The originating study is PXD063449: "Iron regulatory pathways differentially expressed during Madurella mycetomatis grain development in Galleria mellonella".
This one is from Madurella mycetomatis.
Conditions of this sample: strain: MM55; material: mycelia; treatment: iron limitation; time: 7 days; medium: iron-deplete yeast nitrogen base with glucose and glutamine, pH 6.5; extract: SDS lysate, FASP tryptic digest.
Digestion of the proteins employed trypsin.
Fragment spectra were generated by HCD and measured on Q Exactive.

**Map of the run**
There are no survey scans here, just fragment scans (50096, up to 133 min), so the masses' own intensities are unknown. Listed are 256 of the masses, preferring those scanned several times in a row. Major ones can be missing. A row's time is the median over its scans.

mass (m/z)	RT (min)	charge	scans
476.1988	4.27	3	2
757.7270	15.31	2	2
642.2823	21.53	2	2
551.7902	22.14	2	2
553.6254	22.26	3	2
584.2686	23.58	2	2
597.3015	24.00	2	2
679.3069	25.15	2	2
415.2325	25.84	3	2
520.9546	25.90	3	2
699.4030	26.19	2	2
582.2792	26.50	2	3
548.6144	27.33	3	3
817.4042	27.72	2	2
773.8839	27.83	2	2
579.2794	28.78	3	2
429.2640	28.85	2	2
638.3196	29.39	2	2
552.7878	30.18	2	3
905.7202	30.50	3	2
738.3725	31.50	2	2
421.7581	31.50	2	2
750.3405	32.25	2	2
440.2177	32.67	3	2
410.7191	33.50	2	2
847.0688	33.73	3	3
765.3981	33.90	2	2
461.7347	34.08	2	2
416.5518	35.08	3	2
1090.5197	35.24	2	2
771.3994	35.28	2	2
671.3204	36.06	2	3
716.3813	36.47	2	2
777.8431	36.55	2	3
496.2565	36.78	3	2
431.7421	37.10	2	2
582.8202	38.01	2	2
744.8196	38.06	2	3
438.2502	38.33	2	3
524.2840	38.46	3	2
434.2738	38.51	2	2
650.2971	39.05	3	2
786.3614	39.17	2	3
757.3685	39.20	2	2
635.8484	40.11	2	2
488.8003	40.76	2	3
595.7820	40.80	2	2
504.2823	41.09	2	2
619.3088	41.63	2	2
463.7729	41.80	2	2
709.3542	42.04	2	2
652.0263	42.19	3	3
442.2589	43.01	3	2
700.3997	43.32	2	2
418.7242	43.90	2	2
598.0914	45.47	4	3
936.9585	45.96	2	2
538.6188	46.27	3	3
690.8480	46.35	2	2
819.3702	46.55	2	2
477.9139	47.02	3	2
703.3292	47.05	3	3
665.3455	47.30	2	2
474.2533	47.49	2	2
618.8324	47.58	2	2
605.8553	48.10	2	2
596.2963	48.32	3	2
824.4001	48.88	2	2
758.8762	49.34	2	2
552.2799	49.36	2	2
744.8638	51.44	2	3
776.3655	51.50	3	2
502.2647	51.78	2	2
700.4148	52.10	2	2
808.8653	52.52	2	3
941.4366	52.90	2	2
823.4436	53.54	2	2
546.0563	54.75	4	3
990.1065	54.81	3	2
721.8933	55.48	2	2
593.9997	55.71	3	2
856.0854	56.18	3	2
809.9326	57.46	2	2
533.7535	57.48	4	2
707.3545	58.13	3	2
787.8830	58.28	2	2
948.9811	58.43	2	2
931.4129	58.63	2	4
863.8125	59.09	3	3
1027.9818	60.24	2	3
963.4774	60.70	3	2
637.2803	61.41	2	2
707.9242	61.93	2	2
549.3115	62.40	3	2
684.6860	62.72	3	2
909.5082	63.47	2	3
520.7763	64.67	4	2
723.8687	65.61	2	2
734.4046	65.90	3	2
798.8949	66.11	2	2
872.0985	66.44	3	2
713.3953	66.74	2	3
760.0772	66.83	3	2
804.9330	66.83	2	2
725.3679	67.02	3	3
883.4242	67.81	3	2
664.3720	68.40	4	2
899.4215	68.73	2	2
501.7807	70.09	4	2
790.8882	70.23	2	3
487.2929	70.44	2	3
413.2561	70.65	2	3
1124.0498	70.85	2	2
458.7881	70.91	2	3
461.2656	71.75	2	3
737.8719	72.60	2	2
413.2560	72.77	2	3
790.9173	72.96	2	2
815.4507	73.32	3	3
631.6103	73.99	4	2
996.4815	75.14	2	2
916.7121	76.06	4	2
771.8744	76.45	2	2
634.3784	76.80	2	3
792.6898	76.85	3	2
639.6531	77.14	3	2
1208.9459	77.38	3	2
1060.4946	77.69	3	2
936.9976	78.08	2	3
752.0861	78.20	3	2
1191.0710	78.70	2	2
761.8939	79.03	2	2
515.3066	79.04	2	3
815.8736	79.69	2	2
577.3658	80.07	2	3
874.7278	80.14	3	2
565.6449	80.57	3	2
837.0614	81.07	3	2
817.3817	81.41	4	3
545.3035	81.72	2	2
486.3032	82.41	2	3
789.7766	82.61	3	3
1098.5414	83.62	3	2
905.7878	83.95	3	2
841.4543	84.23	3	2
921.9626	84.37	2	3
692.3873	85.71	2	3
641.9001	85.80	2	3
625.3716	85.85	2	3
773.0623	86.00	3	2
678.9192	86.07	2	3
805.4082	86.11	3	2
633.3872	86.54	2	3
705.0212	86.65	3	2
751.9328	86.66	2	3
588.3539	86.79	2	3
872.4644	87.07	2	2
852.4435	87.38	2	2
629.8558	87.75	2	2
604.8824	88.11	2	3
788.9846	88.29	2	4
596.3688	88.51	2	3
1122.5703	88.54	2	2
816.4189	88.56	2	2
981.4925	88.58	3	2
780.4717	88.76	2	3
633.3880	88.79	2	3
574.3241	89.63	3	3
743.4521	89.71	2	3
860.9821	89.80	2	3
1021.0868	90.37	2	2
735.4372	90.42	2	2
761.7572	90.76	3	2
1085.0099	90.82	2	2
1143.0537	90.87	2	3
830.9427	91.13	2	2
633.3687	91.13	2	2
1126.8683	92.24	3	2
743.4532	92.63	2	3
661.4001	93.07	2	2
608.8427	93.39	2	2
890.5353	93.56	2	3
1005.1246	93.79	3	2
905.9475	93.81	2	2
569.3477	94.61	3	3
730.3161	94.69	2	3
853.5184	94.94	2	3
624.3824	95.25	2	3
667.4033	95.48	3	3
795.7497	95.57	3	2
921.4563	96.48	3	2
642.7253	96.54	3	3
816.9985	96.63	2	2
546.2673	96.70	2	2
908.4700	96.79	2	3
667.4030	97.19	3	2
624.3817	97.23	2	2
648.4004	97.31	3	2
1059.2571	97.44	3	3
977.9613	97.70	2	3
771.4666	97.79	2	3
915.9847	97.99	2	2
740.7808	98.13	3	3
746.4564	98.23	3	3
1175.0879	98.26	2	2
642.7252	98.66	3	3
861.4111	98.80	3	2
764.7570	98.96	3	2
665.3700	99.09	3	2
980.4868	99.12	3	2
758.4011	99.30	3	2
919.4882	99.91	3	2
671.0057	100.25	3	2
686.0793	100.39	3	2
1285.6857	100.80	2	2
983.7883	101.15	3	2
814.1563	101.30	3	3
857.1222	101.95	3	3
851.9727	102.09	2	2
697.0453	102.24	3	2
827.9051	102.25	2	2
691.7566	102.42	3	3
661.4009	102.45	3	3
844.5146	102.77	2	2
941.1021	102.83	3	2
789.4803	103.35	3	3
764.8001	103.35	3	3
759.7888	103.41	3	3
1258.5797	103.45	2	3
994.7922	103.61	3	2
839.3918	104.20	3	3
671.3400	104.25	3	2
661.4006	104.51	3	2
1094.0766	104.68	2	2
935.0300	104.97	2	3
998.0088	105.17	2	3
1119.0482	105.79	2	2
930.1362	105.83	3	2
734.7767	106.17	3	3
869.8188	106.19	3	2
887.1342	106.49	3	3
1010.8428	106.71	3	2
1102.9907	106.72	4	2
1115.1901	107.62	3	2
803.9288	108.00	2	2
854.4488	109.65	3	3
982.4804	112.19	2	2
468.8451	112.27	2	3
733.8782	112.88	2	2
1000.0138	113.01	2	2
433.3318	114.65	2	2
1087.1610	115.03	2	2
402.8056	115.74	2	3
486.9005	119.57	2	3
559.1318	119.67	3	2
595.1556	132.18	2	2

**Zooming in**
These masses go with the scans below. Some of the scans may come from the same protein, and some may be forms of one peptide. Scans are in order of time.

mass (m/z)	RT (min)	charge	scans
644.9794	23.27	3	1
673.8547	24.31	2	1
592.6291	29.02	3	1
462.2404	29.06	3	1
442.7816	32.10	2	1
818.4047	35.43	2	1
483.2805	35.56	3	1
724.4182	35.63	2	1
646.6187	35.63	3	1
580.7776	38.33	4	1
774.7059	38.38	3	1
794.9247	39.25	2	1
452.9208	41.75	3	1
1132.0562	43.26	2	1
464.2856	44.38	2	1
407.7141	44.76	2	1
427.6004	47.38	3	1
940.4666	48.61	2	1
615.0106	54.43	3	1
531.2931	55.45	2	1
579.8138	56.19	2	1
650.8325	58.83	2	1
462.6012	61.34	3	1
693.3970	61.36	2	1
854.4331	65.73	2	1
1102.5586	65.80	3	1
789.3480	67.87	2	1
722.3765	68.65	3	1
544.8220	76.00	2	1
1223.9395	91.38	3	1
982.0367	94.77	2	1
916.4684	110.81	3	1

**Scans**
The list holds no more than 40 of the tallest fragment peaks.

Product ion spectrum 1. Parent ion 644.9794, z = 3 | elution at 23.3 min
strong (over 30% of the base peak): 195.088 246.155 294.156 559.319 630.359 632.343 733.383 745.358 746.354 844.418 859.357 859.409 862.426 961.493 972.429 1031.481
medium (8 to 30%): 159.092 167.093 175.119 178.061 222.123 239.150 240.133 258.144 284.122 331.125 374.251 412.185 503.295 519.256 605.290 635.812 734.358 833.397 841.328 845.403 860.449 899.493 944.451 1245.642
What it could be: {"GHVFSC(cam)GGGLVETEEARK": 0.99}
From: Pentafunctional AROM polypeptide (MMYC01_210504, A0A175VQK6)
Fragment assignments:
167.093 a2
195.088 b2
294.156 b3
374.251 y3
503.295 y4
632.343 y5
733.383 y6
844.418 y7-H2O
845.403 y7-NH3
859.357 b9
862.426 y7
961.493 y8
972.429 b10
1245.642 y12

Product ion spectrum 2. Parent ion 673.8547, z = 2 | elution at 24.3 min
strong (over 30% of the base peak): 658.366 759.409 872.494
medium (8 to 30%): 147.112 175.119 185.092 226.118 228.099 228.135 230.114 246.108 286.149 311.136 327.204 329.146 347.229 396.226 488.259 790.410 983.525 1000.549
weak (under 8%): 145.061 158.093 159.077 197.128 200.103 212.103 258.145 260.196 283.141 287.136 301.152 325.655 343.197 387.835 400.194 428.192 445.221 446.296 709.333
What it could be: {"SGTTQITGIANQR": 0.99}
From: Pentafunctional AROM polypeptide (MMYC01_210504, A0A175VQK6)
Fragment assignments:
145.061 b2
158.093 y1-NH3
159.077 internal-GT
175.119 y1
212.103 internal-TQ-H2O
228.099 b3-H2O
230.114 internal-TQ
246.108 b3
286.149 y2-NH3
329.146 b4-H2O
343.197 internal-TQI
400.194 y3-NH3
488.259 y4
658.366 y6
759.409 y7
872.494 y8
983.525 y9-NH3
1000.549 y9

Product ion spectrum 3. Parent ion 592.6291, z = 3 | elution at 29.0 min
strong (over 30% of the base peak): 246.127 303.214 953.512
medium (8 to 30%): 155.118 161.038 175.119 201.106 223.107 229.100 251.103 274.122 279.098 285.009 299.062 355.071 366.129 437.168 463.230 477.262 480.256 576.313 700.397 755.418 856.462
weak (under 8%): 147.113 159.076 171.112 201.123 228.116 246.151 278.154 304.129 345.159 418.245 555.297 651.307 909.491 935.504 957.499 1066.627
What it could be: {"C(cam)IASYDLPTSLHDKR": 0.99}
From: Pentafunctional AROM polypeptide (MMYC01_210504, A0A175VQK6)
Fragment assignments:
159.076 internal-AS
175.119 y1
201.123 internal-SL
223.107 internal-SY-CO
246.127 a2
251.103 internal-SY
274.122 b2
278.154 y4^2+
279.098 internal-YD
303.214 y2
345.159 b3
366.129 internal-SYD
418.245 y3
437.168 internal-ASYD
477.262 y8^2+
555.297 y4
651.307 internal-PTSLHD
755.418 y6
856.462 y7
935.504 y8-H2O
953.512 y8

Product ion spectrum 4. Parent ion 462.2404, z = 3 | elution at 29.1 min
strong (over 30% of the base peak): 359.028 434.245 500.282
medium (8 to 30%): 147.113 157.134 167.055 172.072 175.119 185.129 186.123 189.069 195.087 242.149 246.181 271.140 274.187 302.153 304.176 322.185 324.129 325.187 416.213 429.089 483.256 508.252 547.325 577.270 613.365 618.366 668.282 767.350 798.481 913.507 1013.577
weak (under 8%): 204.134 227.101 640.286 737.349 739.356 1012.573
What it could be: {"ALHGEC(cam)VAIGMVK": 0.99}
From: Pentafunctional AROM polypeptide (MMYC01_210504, A0A175VQK6)
Fragment assignments:
147.113 y1
157.134 a2
185.129 b2
242.149 internal-AIG
246.181 y2
302.153 internal-IGM
304.176 b3-H2O
322.185 b3
324.129 internal-HGE
434.245 y4
508.252 b5
547.325 y5
618.366 y6
640.286 a6
668.282 b6
739.356 a7
767.350 b7

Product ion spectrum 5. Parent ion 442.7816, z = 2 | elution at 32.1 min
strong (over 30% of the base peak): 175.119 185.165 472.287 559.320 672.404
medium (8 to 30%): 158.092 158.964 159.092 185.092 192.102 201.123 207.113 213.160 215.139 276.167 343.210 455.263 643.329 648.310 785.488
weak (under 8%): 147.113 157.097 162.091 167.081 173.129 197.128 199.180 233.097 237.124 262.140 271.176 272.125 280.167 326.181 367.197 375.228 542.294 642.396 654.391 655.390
What it could be: {"VILSPSIR": 0.99}
From: Pentafunctional AROM polypeptide (MMYC01_210504, A0A175VQK6)
Fragment assignments:
157.097 internal-SP-CO
158.092 y1-NH3
167.081 internal-SP-H2O
173.129 internal-LS-CO
175.119 y1
185.092 internal-SP
185.165 a2
201.123 internal-LS
213.160 b2
271.176 y2-NH3
272.125 internal-SPS
280.167 y5^2+
455.263 y4-NH3
472.287 y4
542.294 y5-NH3
559.320 y5
654.391 y6-H2O
672.404 y6
785.488 y7

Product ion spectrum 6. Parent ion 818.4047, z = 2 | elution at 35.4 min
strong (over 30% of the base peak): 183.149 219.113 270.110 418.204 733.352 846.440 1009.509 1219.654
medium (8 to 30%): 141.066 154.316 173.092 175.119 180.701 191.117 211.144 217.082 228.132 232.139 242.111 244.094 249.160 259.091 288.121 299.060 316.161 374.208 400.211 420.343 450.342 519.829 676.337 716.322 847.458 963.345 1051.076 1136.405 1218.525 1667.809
What it could be: {"ASEEPLYLGNAGTASR": 0.90}
From: Pentafunctional AROM polypeptide (MMYC01_210504, A0A175VQK6)
Fragment assignments:
141.066 b2-H2O
173.092 internal-TA
175.119 y1
183.149 internal-PL-CO
211.144 internal-PL
217.082 internal-SE
259.091 internal-EE
270.110 b3-H2O
288.121 b3
316.161 y3-NH3
374.208 internal-PLY
676.337 y7
716.322 y8-NH3
733.352 y8
846.440 y9
1009.509 y10
1219.654 y12

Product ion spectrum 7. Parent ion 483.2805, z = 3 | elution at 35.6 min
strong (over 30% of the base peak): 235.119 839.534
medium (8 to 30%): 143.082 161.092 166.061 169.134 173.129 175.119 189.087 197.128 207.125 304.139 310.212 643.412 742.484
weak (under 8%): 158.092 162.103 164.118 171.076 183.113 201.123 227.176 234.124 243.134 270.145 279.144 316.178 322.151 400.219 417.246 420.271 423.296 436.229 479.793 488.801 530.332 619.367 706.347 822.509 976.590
What it could be: {"STVSPHPVLILER": 0.99}
From: Pentafunctional AROM polypeptide (MMYC01_210504, A0A175VQK6)
Fragment assignments:
158.092 y1-NH3
161.092 a2
169.134 internal-PV-CO
171.076 b2-H2O
173.129 internal-TV-CO
175.119 y1
183.113 internal-TV-H2O
189.087 b2
197.128 internal-PV
201.123 internal-TV
207.125 internal-PH-CO
227.176 internal-LI
235.119 internal-PH
243.134 internal-LE
270.145 b3-H2O
304.139 internal-SPH-H2O
310.212 internal-PVL
322.151 internal-SPH
400.219 y3-NH3
417.246 y3
420.271 y7^2+
423.296 internal-PVLI
479.793 y8-H2O^2+
488.801 y8^2+
530.332 y4
643.412 y5
706.347 b7
742.484 y6
822.509 y7-NH3
839.534 y7
976.590 y8

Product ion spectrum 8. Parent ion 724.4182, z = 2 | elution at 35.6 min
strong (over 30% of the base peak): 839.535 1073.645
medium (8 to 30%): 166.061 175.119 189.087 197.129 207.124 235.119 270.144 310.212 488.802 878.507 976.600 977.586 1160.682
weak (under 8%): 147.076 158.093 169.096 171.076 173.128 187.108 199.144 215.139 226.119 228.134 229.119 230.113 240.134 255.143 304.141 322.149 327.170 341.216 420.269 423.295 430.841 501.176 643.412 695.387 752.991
Same neutral mass as scan 7, at another charge and at about the same time. Shared peaks include scan 7's b2, y1, y5, y7, y7^2+, y8 and y8^2+.
What it could be: {"STVSPHPVLILER": 0.99}
From: Pentafunctional AROM polypeptide (MMYC01_210504, A0A175VQK6)
Fragment assignments:
158.093 y1-NH3
169.096 internal-VS-H2O
171.076 b2-H2O
175.119 y1
187.108 internal-VS
189.087 b2
197.129 internal-PV
207.124 internal-PH-CO
235.119 internal-PH
270.144 b3-H2O
304.141 internal-SPH-H2O
310.212 internal-PVL
322.149 internal-SPH
420.269 y7^2+
423.295 internal-PVLI
488.802 y8^2+
643.412 y5
839.535 y7
976.600 y8
1073.645 y9
1160.682 y10

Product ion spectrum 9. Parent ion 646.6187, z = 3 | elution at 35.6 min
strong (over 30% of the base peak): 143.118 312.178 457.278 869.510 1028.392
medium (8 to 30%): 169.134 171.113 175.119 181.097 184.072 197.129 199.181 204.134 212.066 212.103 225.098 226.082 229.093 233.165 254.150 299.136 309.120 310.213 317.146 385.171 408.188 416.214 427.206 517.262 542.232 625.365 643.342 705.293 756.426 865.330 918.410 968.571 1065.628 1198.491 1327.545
What it could be: {"GLQNPTEGIYC(cam)YDDHR": 0.99}
From: Pentafunctional AROM polypeptide (MMYC01_210504, A0A175VQK6)
Fragment assignments:
143.118 a2
171.113 b2
175.119 y1
312.178 y2
385.171 internal-PTEG
427.206 y3
542.232 y4
705.293 y5
865.330 y6
1028.392 y7
1198.491 y9
1327.545 y10

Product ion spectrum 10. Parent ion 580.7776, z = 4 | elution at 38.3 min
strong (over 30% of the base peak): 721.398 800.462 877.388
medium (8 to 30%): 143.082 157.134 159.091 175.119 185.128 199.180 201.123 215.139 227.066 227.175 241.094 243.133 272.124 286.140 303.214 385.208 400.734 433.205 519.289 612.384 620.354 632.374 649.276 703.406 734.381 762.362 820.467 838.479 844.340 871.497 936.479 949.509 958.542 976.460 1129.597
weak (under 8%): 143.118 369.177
What it could be: {"FGVHC(cam)NELEDGIEVTGRPYK": 0.90}
From: Pentafunctional AROM polypeptide (MMYC01_210504, A0A175VQK6)
Fragment assignments:
620.354 y5
721.398 y6
820.467 y7
844.340 b7
949.509 y8

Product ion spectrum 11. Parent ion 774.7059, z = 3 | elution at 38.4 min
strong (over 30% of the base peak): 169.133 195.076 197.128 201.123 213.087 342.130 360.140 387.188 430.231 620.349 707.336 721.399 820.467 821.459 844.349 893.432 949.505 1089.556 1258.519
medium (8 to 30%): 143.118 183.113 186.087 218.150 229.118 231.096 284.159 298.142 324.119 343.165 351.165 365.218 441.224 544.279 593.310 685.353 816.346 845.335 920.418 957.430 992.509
What it could be: {"FGVHC(cam)NELEDGIEVTGRPYK at M+2": 0.90}
From: Pentafunctional AROM polypeptide (MMYC01_210504, A0A175VQK6)
Fragment assignments:
387.188 internal-EVTG
441.224 b4
620.349 y5
721.399 y6
816.346 a7
820.467 y7
844.349 b7
949.505 y8
957.430 b8
1258.519 b11

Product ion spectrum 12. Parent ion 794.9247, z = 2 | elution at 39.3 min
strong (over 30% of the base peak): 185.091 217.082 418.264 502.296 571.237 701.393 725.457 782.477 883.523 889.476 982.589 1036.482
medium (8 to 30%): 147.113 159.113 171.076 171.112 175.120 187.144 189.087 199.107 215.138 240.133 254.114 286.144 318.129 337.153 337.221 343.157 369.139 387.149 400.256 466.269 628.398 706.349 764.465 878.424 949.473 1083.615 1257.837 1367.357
What it could be: {"TDTSTTVTGPPIGTLK": 0.99}
From: Pentafunctional AROM polypeptide (MMYC01_210504, A0A175VQK6)
Fragment assignments:
147.113 y1
171.112 internal-IG
187.144 internal-TL-CO
189.087 a2
215.138 internal-TL
217.082 b2
318.129 b3
387.149 b4-H2O
400.256 y4-H2O
418.264 y4
628.398 y6
725.457 y7
764.465 y8-H2O
782.477 y8
883.523 y9
982.589 y10

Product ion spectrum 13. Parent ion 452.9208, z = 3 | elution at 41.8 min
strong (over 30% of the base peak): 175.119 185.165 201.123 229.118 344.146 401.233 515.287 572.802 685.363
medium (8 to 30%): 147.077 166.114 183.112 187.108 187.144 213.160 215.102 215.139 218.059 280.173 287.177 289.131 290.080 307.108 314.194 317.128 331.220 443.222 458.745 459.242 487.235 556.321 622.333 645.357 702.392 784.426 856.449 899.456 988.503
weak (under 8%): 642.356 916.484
What it could be: {"LVDLDVELERR": 0.99}
From: Pentafunctional AROM polypeptide (MMYC01_210504, A0A175VQK6)
Fragment assignments:
166.114 y2^2+
175.119 y1
185.165 a2
187.108 internal-VD-CO
201.123 internal-DL-CO
213.160 b2
215.102 internal-VD
229.118 internal-DL
287.177 y4^2+
314.194 y2-NH3
331.220 y2
344.146 internal-DLD
401.233 y6^2+
458.745 y7^2+
515.287 y8^2+
556.321 y4-NH3
572.802 y9^2+
622.333 y10^2+
685.363 y5-NH3
702.392 y5
784.426 y6-NH3
899.456 y7-NH3
916.484 y7

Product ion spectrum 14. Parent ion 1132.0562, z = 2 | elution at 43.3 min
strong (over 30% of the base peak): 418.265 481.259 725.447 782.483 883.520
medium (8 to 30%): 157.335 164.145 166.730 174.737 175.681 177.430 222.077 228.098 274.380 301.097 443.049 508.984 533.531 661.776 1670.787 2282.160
Against scan 12, this peptide measures about 674.26 Da heavier. The peaks in common include that scan's y4, y7, y8 and y9.
What it could be: {"GC(cam)TVEQTDTSTTVTGPPIGTLK": 0.60, "something else": 0.40}
From: Pentafunctional AROM polypeptide (MMYC01_210504, A0A175VQK6), if the peptide is right
Fragment assignments:
301.097 b3-H2O
418.265 y4
725.447 y7
782.483 y8
883.520 y9

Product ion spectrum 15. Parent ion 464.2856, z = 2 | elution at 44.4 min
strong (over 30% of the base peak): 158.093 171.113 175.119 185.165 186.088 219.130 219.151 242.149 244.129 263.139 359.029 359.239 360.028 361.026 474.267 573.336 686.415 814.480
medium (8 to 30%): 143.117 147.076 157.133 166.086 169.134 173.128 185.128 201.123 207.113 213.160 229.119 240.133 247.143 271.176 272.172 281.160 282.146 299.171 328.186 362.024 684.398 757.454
What it could be: {"IGALVDALR": 0.99}
From: Pentafunctional AROM polypeptide (MMYC01_210504, A0A175VQK6)
Fragment assignments:
143.117 a2
157.133 internal-AL-CO
158.093 y1-NH3
171.113 b2
175.119 y1
185.128 internal-AL
185.165 internal-LV-CO
213.160 internal-LV
242.149 b3
271.176 y2-NH3
328.186 internal-LVD
359.239 y3
474.267 y4
573.336 y5
686.415 y6
757.454 y7
814.480 y8

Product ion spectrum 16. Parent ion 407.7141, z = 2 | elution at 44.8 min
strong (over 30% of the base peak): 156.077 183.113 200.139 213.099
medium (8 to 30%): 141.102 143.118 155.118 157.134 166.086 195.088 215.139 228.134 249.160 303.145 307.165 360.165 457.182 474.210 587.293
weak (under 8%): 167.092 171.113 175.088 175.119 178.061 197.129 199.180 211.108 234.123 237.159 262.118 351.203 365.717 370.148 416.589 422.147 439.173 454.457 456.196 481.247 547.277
What it could be: {"NLLNFGH": 0.99}
From: Pentafunctional AROM polypeptide (MMYC01_210504, A0A175VQK6)
Fragment assignments:
156.077 y1
195.088 y2-H2O
200.139 a2
211.108 b2-NH3
213.099 y2
228.134 b2
234.123 internal-NF-CO
262.118 internal-NF
360.165 y3
456.196 y4-H2O
457.182 y4-NH3
474.210 y4
587.293 y5

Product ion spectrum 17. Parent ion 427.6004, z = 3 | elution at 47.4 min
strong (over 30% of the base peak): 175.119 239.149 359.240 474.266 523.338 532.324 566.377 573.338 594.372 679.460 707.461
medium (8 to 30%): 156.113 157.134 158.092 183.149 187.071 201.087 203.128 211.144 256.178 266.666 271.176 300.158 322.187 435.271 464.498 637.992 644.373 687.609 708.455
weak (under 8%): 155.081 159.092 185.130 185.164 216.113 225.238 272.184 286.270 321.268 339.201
What it could be: {"VRPIGALVDALR at M+1": 0.99}
From: Pentafunctional AROM polypeptide (MMYC01_210504, A0A175VQK6)
Fragment assignments:
157.134 internal-AL-CO
158.092 y1-NH3
175.119 y1
183.149 internal-PI-CO
185.130 internal-AL
187.071 internal-DA
211.144 internal-PI
239.149 b2-NH3
256.178 b2
271.176 y2-NH3
300.158 internal-DAL
339.201 internal-PIGA
359.240 y3
474.266 y4
523.338 b5
566.377 a6
573.338 y5
594.372 b6
679.460 a7
707.461 b7

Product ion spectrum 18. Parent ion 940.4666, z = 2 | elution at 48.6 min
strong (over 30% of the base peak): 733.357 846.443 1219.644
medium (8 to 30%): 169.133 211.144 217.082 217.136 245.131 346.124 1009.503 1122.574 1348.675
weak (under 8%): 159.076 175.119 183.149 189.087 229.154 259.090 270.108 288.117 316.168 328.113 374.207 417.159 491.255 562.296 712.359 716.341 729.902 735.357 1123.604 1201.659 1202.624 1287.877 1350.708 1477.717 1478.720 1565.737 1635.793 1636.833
Relative to scan 6, this peptide measures about 244.12 Da heavier. Shared peaks include that scan's y1, y8, y9, y10 and y12.
What it could be: {"LMASEEPLYLGNAGTASR": 0.99}
From: Pentafunctional AROM polypeptide (MMYC01_210504, A0A175VQK6)
Fragment assignments:
159.076 internal-AS
175.119 y1
183.149 internal-PL-CO
189.087 internal-SE-CO
211.144 internal-PL
217.082 internal-SE
217.136 a2
245.131 b2
259.090 internal-EE
270.108 internal-ASE-H2O
288.117 internal-ASE
316.168 b3
328.113 internal-SEE-H2O
346.124 internal-SEE
374.207 internal-PLY
417.159 internal-ASEE
491.255 y5
562.296 y6
733.357 y8
846.443 y9
1009.503 y10
1122.574 y11
1202.624 y12-NH3
1219.644 y12
1348.675 y13
1477.717 y14
1478.720 y14 13C
1635.793 y16

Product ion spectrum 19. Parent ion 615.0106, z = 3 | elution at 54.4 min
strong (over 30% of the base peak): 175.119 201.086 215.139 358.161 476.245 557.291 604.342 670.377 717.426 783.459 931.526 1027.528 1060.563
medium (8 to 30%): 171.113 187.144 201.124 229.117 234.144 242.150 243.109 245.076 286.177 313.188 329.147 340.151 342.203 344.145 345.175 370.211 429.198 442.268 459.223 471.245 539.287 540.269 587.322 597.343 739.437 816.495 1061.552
What it could be: {"KAELDLLEDVIKNQSK": 0.99}
From: Pentafunctional AROM polypeptide (MMYC01_210504, A0A175VQK6)
Fragment assignments:
201.086 internal-AE
201.124 internal-LD-CO
229.117 internal-LD
234.144 y2
243.109 internal-NQ
245.076 internal-ED
340.151 internal-ELD-H2O
342.203 internal-LDL
344.145 internal-EDV
345.175 y3-NH3
358.161 internal-ELD
429.198 internal-AELD
442.268 b4
459.223 y4-NH3
471.245 internal-ELDL
476.245 y4
539.287 b5-H2O
540.269 b5-NH3
557.291 b5
587.322 y10^2+
604.342 y5
670.377 b6
717.426 y6
783.459 b7
816.495 y7
931.526 y8
1027.528 b9
1060.563 y9

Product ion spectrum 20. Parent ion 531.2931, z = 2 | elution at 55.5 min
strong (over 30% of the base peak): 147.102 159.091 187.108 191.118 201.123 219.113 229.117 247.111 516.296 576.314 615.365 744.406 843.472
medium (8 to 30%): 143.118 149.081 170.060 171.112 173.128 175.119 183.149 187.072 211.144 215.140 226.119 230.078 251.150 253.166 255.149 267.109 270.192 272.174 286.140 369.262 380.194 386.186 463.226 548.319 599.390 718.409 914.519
What it could be: {"FAVEVLRPM": 0.99}
From: Pentafunctional AROM polypeptide (MMYC01_210504, A0A175VQK6)
Fragment assignments:
191.118 a2
219.113 b2
247.111 y2
369.262 internal-VLR
386.186 y3-NH3
516.296 y4
615.365 y5
744.406 y6
843.472 y7
914.519 y8

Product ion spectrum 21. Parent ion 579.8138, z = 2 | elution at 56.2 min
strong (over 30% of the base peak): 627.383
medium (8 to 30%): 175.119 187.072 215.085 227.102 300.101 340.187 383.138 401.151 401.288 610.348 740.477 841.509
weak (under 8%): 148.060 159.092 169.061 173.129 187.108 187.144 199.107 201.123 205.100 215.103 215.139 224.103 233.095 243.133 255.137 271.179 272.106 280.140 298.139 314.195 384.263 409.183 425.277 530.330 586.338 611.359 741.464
What it could be: {"EGMTIPEIIR": 0.99}
From: Pentafunctional AROM polypeptide (MMYC01_210504, A0A175VQK6)
Fragment assignments:
169.061 b2-H2O
175.119 y1
187.072 b2
187.144 internal-TI-CO
199.107 internal-PE-CO
205.100 internal-MT-CO
215.085 internal-MT-H2O
215.139 internal-TI
227.102 internal-PE
233.095 internal-MT
243.133 internal-EI
271.179 y2-NH3
300.101 b3-H2O
314.195 y5^2+
340.187 internal-IPE
384.263 y3-NH3
401.151 b4-H2O
401.288 y3
530.330 y4
627.383 y5
841.509 y7

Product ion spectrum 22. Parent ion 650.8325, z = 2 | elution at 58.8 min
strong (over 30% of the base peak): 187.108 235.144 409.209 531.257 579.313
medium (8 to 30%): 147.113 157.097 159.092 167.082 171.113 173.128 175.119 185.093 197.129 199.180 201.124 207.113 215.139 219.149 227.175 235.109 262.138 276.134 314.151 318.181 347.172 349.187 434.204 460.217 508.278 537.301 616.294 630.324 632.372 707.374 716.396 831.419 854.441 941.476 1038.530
What it could be: {"YVPSFQAVFDK": 0.99}
From: Pentafunctional AROM polypeptide (MMYC01_210504, A0A175VQK6)
Fragment assignments:
147.113 y1
235.144 a2
262.138 y2
318.181 internal-AVF
347.172 internal-FQA
409.209 y3
434.204 internal-SFQA
460.217 internal-PSFQ
508.278 y4
531.257 internal-PSFQA
579.313 y5
630.324 internal-PSFQAV
707.374 y6
854.441 y7
941.476 y8
1038.530 y9

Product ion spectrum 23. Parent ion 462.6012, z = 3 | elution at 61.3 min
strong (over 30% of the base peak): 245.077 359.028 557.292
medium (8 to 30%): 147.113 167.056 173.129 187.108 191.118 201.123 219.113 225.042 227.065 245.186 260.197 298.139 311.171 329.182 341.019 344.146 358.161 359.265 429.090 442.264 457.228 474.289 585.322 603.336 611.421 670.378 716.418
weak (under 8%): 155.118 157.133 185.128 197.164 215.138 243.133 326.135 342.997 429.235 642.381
Against scan 19, this peptide measures about 457.23 Da lighter. Shared peaks include scan 19's b4, b5 and b6. Moved by the same mass: that scan's y5 to 147.113 (y1 here), y6 to 260.197 (y2 here), y7 to 359.265 (y3 here), y8 to 474.289 (y4 here), y9 to 603.336 (y5 here).
What it could be: {"KAELDLLEDVIK": 0.99}
From: Pentafunctional AROM polypeptide (MMYC01_210504, A0A175VQK6)
Fragment assignments:
147.113 y1
260.197 y2
311.171 b3-H2O
326.135 internal-EDV-H2O
329.182 b3
344.146 internal-EDV
358.161 internal-ELD
359.265 y3
442.264 b4
457.228 internal-LEDV
474.289 y4
557.292 b5
585.322 y5-H2O
603.336 y5
642.381 a6
670.378 b6
716.418 y6

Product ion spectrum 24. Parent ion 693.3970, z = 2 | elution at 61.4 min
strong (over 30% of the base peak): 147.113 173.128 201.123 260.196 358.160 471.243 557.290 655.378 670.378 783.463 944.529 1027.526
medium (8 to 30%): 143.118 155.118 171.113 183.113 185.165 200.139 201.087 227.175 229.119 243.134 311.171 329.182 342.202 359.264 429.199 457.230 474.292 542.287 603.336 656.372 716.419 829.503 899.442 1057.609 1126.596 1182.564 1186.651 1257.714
Same neutral mass as scan 23, in a different charge state and at about the same time. The peaks in common include scan 23's b5, b6, y1, y2, y3, y4, y5 and y6.
What it could be: {"KAELDLLEDVIK": 0.99}
From: Pentafunctional AROM polypeptide (MMYC01_210504, A0A175VQK6)
Fragment assignments:
147.113 y1
183.113 b2-NH3
200.139 b2
201.087 internal-AE
201.123 internal-LD-CO
227.175 internal-LL
229.119 internal-LD
243.134 internal-EL
260.196 y2
311.171 b3-H2O
329.182 b3
342.202 internal-LDL
358.160 internal-ELD
359.264 y3
429.199 internal-AELD
457.230 internal-LEDV
471.243 internal-ELDL
474.292 y4
557.290 b5
603.336 y5
670.378 b6
716.419 y6
783.463 b7
829.503 y7
944.529 y8
1027.526 b9
1057.609 y9
1126.596 b10
1186.651 y10

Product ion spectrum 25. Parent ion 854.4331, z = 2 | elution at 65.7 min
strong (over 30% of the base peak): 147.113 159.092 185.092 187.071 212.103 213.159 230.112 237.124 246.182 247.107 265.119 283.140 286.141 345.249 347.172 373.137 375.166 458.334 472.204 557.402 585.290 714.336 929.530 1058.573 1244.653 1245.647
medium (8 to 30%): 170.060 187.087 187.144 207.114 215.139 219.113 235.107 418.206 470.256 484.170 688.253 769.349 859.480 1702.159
What it could be: {"GATYAWEDAGEVLVVK": 0.99}
From: Pentafunctional AROM polypeptide (MMYC01_210504, A0A175VQK6)
Fragment assignments:
147.113 y1
159.092 imm W
212.103 b3-H2O
230.112 b3
246.182 y2
286.141 internal-GEV
345.249 y3
373.137 internal-EDAG
375.166 b4-H2O
458.334 y4
557.402 y5
929.530 y9
1058.573 y10
1244.653 y11

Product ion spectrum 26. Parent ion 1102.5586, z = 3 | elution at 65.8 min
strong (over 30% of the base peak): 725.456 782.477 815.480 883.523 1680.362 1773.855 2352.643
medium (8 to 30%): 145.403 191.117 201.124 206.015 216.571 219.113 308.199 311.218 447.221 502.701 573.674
Against scan 12, the neutral mass is about 1716.82 Da heavier. Recurring here: that scan's y7, y8 and y9.
What it could be: {"FAVEVLRPMGC(cam)TVEQTDTSTTVTGPPIGTLK": 0.60, "something else": 0.40}
From: Pentafunctional AROM polypeptide (MMYC01_210504, A0A175VQK6), if the peptide is right
Fragment assignments:
191.117 a2
201.124 y4-NH3^2+
219.113 b2
308.199 internal-PPI
447.221 b4
725.456 y7
782.477 y8
815.480 b7
883.523 y9

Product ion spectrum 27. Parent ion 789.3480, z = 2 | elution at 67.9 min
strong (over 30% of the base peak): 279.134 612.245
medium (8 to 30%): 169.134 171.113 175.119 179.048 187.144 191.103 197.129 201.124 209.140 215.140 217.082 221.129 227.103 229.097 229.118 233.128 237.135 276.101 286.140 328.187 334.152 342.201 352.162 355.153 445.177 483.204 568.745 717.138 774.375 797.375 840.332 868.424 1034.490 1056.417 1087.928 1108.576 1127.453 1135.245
What it could be: {"HVDMEPMTDAFLTA": 0.90}
From: Pentafunctional AROM polypeptide (MMYC01_210504, A0A175VQK6)
Fragment assignments:
191.103 y2
209.140 a2
237.135 b2
334.152 b3-H2O
352.162 b3
445.177 internal-PMTD
483.204 b4
612.245 b5
840.332 b7
1056.417 b9
1127.453 b10

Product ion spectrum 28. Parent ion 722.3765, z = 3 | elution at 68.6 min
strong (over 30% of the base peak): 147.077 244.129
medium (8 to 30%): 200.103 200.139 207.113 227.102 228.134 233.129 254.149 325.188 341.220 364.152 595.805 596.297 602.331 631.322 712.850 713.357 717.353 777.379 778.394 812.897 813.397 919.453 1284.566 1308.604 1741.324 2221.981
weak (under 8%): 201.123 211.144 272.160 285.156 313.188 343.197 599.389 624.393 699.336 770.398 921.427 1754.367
What it could be: {"NLLNFGHSIGHAYEAILAPQ": 0.99}
From: Pentafunctional AROM polypeptide (MMYC01_210504, A0A175VQK6)
Fragment assignments:
147.077 y1
200.139 a2
201.123 internal-SI
227.102 y2-NH3
228.134 b2
244.129 y2
341.220 b3
364.152 internal-AYE
595.805 b11^2+
602.331 b5
631.322 b12^2+
712.850 b13^2+
713.357 b13^2+ 13C
777.379 b14^2+
778.394 b7-H2O
812.897 b15^2+
813.397 b15^2+ 13C

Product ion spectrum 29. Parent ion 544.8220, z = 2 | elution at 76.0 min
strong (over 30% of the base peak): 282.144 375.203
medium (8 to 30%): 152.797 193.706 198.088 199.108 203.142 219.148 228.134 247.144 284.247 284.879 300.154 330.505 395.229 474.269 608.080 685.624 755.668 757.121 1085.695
What it could be: {"FVQVPTTLLA": 0.70, "something else": 0.30}
From: Pentafunctional AROM polypeptide (MMYC01_210504, A0A175VQK6), if the peptide is right
Fragment assignments:
203.142 y2
219.148 a2
247.144 b2
282.144 internal-PTT-H2O
300.154 internal-PTT
375.203 b3
474.269 b4

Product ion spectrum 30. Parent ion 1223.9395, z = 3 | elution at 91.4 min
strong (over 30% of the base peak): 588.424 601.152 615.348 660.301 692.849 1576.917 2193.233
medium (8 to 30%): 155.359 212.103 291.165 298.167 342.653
What it could be: {"NPADYVIESDASSATYPLAVAAITGTTC(cam)TIPNIGSK at M+1": 0.60, "something else": 0.40}
From: Pentafunctional AROM polypeptide (MMYC01_210504, A0A175VQK6), if the peptide is right
Fragment assignments:
212.103 b2
291.165 y3
615.348 y6
660.301 b6

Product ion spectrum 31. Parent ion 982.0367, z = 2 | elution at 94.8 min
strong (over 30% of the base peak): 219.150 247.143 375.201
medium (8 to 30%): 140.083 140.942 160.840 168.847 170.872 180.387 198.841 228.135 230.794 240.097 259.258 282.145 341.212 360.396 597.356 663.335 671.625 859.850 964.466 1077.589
What it could be: {"FVQVPTTLLAMVDSSIGGK": 0.60, "something else": 0.40}
From: Pentafunctional AROM polypeptide (MMYC01_210504, A0A175VQK6), if the peptide is right
Fragment assignments:
219.150 a2
228.135 internal-VQ
247.143 b2
375.201 b3
663.335 y7
964.466 y10

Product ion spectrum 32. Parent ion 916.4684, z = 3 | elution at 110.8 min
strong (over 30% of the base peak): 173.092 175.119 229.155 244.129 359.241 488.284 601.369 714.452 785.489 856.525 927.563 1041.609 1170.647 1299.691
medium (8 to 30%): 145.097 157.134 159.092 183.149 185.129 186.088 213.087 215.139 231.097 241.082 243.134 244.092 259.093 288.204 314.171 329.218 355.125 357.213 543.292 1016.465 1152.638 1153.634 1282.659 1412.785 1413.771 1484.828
What it could be: {"TAAIWNETEFTALEENAAAILEAIR": 0.99}
From: Pentafunctional AROM polypeptide (MMYC01_210504, A0A175VQK6)
Fragment assignments:
145.097 a2
157.134 internal-AI-CO
159.092 imm W
173.092 b2
175.119 y1
185.129 internal-AI
186.088 internal-NA
213.087 internal-ET-H2O
215.139 internal-LE-CO
231.097 internal-ET
241.082 internal-EE-H2O
243.134 internal-LE
244.092 internal-NE
244.129 b3
259.093 internal-EE
288.204 y2
314.171 internal-ALE
329.218 a4
357.213 b4
359.241 y3
488.284 y4
543.292 b5
601.369 y5
714.452 y6
785.489 y7
856.525 y8
927.563 y9
1016.465 b9
1041.609 y10
1152.638 y11-H2O
1153.634 y11-NH3
1170.647 y11
1282.659 y12-NH3
1299.691 y12
1412.785 y13

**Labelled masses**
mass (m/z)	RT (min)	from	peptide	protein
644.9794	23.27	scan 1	GHVFSC(cam)GGGLVETEEARK	Pentafunctional AROM polypeptide (A0A175VQK6)
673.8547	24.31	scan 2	SGTTQITGIANQR	Pentafunctional AROM polypeptide (A0A175VQK6)
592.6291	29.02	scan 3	C(cam)IASYDLPTSLHDKR	Pentafunctional AROM polypeptide (A0A175VQK6)
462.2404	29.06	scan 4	ALHGEC(cam)VAIGMVK	Pentafunctional AROM polypeptide (A0A175VQK6)
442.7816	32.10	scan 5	VILSPSIR	Pentafunctional AROM polypeptide (A0A175VQK6)
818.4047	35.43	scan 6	ASEEPLYLGNAGTASR	Pentafunctional AROM polypeptide (A0A175VQK6)
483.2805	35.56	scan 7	STVSPHPVLILER	Pentafunctional AROM polypeptide (A0A175VQK6)
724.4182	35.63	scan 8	STVSPHPVLILER	Pentafunctional AROM polypeptide (A0A175VQK6)
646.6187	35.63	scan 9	GLQNPTEGIYC(cam)YDDHR	Pentafunctional AROM polypeptide (A0A175VQK6)
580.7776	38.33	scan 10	FGVHC(cam)NELEDGIEVTGRPYK	Pentafunctional AROM polypeptide (A0A175VQK6)
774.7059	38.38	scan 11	FGVHC(cam)NELEDGIEVTGRPYK at M+2	Pentafunctional AROM polypeptide (A0A175VQK6)
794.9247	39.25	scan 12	TDTSTTVTGPPIGTLK	Pentafunctional AROM polypeptide (A0A175VQK6)
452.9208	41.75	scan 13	LVDLDVELERR	Pentafunctional AROM polypeptide (A0A175VQK6)
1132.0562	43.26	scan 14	GC(cam)TVEQTDTSTTVTGPPIGTLK (uncertain)	Pentafunctional AROM polypeptide (A0A175VQK6), if the peptide is right
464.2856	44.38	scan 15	IGALVDALR	Pentafunctional AROM polypeptide (A0A175VQK6)
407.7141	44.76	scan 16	NLLNFGH	Pentafunctional AROM polypeptide (A0A175VQK6)
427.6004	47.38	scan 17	VRPIGALVDALR at M+1	Pentafunctional AROM polypeptide (A0A175VQK6)
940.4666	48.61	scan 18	LMASEEPLYLGNAGTASR	Pentafunctional AROM polypeptide (A0A175VQK6)
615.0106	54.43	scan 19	KAELDLLEDVIKNQSK	Pentafunctional AROM polypeptide (A0A175VQK6)
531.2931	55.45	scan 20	FAVEVLRPM	Pentafunctional AROM polypeptide (A0A175VQK6)
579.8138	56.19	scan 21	EGMTIPEIIR	Pentafunctional AROM polypeptide (A0A175VQK6)
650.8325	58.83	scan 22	YVPSFQAVFDK	Pentafunctional AROM polypeptide (A0A175VQK6)
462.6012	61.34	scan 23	KAELDLLEDVIK	Pentafunctional AROM polypeptide (A0A175VQK6)
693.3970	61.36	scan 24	KAELDLLEDVIK	Pentafunctional AROM polypeptide (A0A175VQK6)
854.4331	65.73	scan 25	GATYAWEDAGEVLVVK	Pentafunctional AROM polypeptide (A0A175VQK6)
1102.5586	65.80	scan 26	FAVEVLRPMGC(cam)TVEQTDTSTTVTGPPIGTLK (uncertain)	Pentafunctional AROM polypeptide (A0A175VQK6), if the peptide is right
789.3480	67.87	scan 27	HVDMEPMTDAFLTA	Pentafunctional AROM polypeptide (A0A175VQK6)
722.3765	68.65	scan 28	NLLNFGHSIGHAYEAILAPQ	Pentafunctional AROM polypeptide (A0A175VQK6)
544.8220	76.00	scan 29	FVQVPTTLLA (uncertain)	Pentafunctional AROM polypeptide (A0A175VQK6), if the peptide is right
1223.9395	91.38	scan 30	NPADYVIESDASSATYPLAVAAITGTTC(cam)TIPNIGSK at M+1 (uncertain)	Pentafunctional AROM polypeptide (A0A175VQK6), if the peptide is right
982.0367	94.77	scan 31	FVQVPTTLLAMVDSSIGGK (uncertain)	Pentafunctional AROM polypeptide (A0A175VQK6), if the peptide is right
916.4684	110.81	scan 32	TAAIWNETEFTALEENAAAILEAIR	Pentafunctional AROM polypeptide (A0A175VQK6)

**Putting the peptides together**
- Scans 1, 2, 3, 4, 5, 6, 7, 8, 9, 10, 11, 12, 13, 15, 16, 17, 18, 19, 20, 21, 22, 23, 24, 25, 27, 28 and 32: 24 peptides of Pentafunctional AROM polypeptide (MMYC01_210504, A0A175VQK6). These scans cover residues 56-66, 198-222, 265-297, 319-333, 389-396, 455-470, 476-493, 520-531, 677-685, 692-707, 711-724, 732-744, 761-796, 805-817, 887-907 and 917-950 of its 1579 residues. Scans 14, 26, 29, 30 and 31 may belong here too.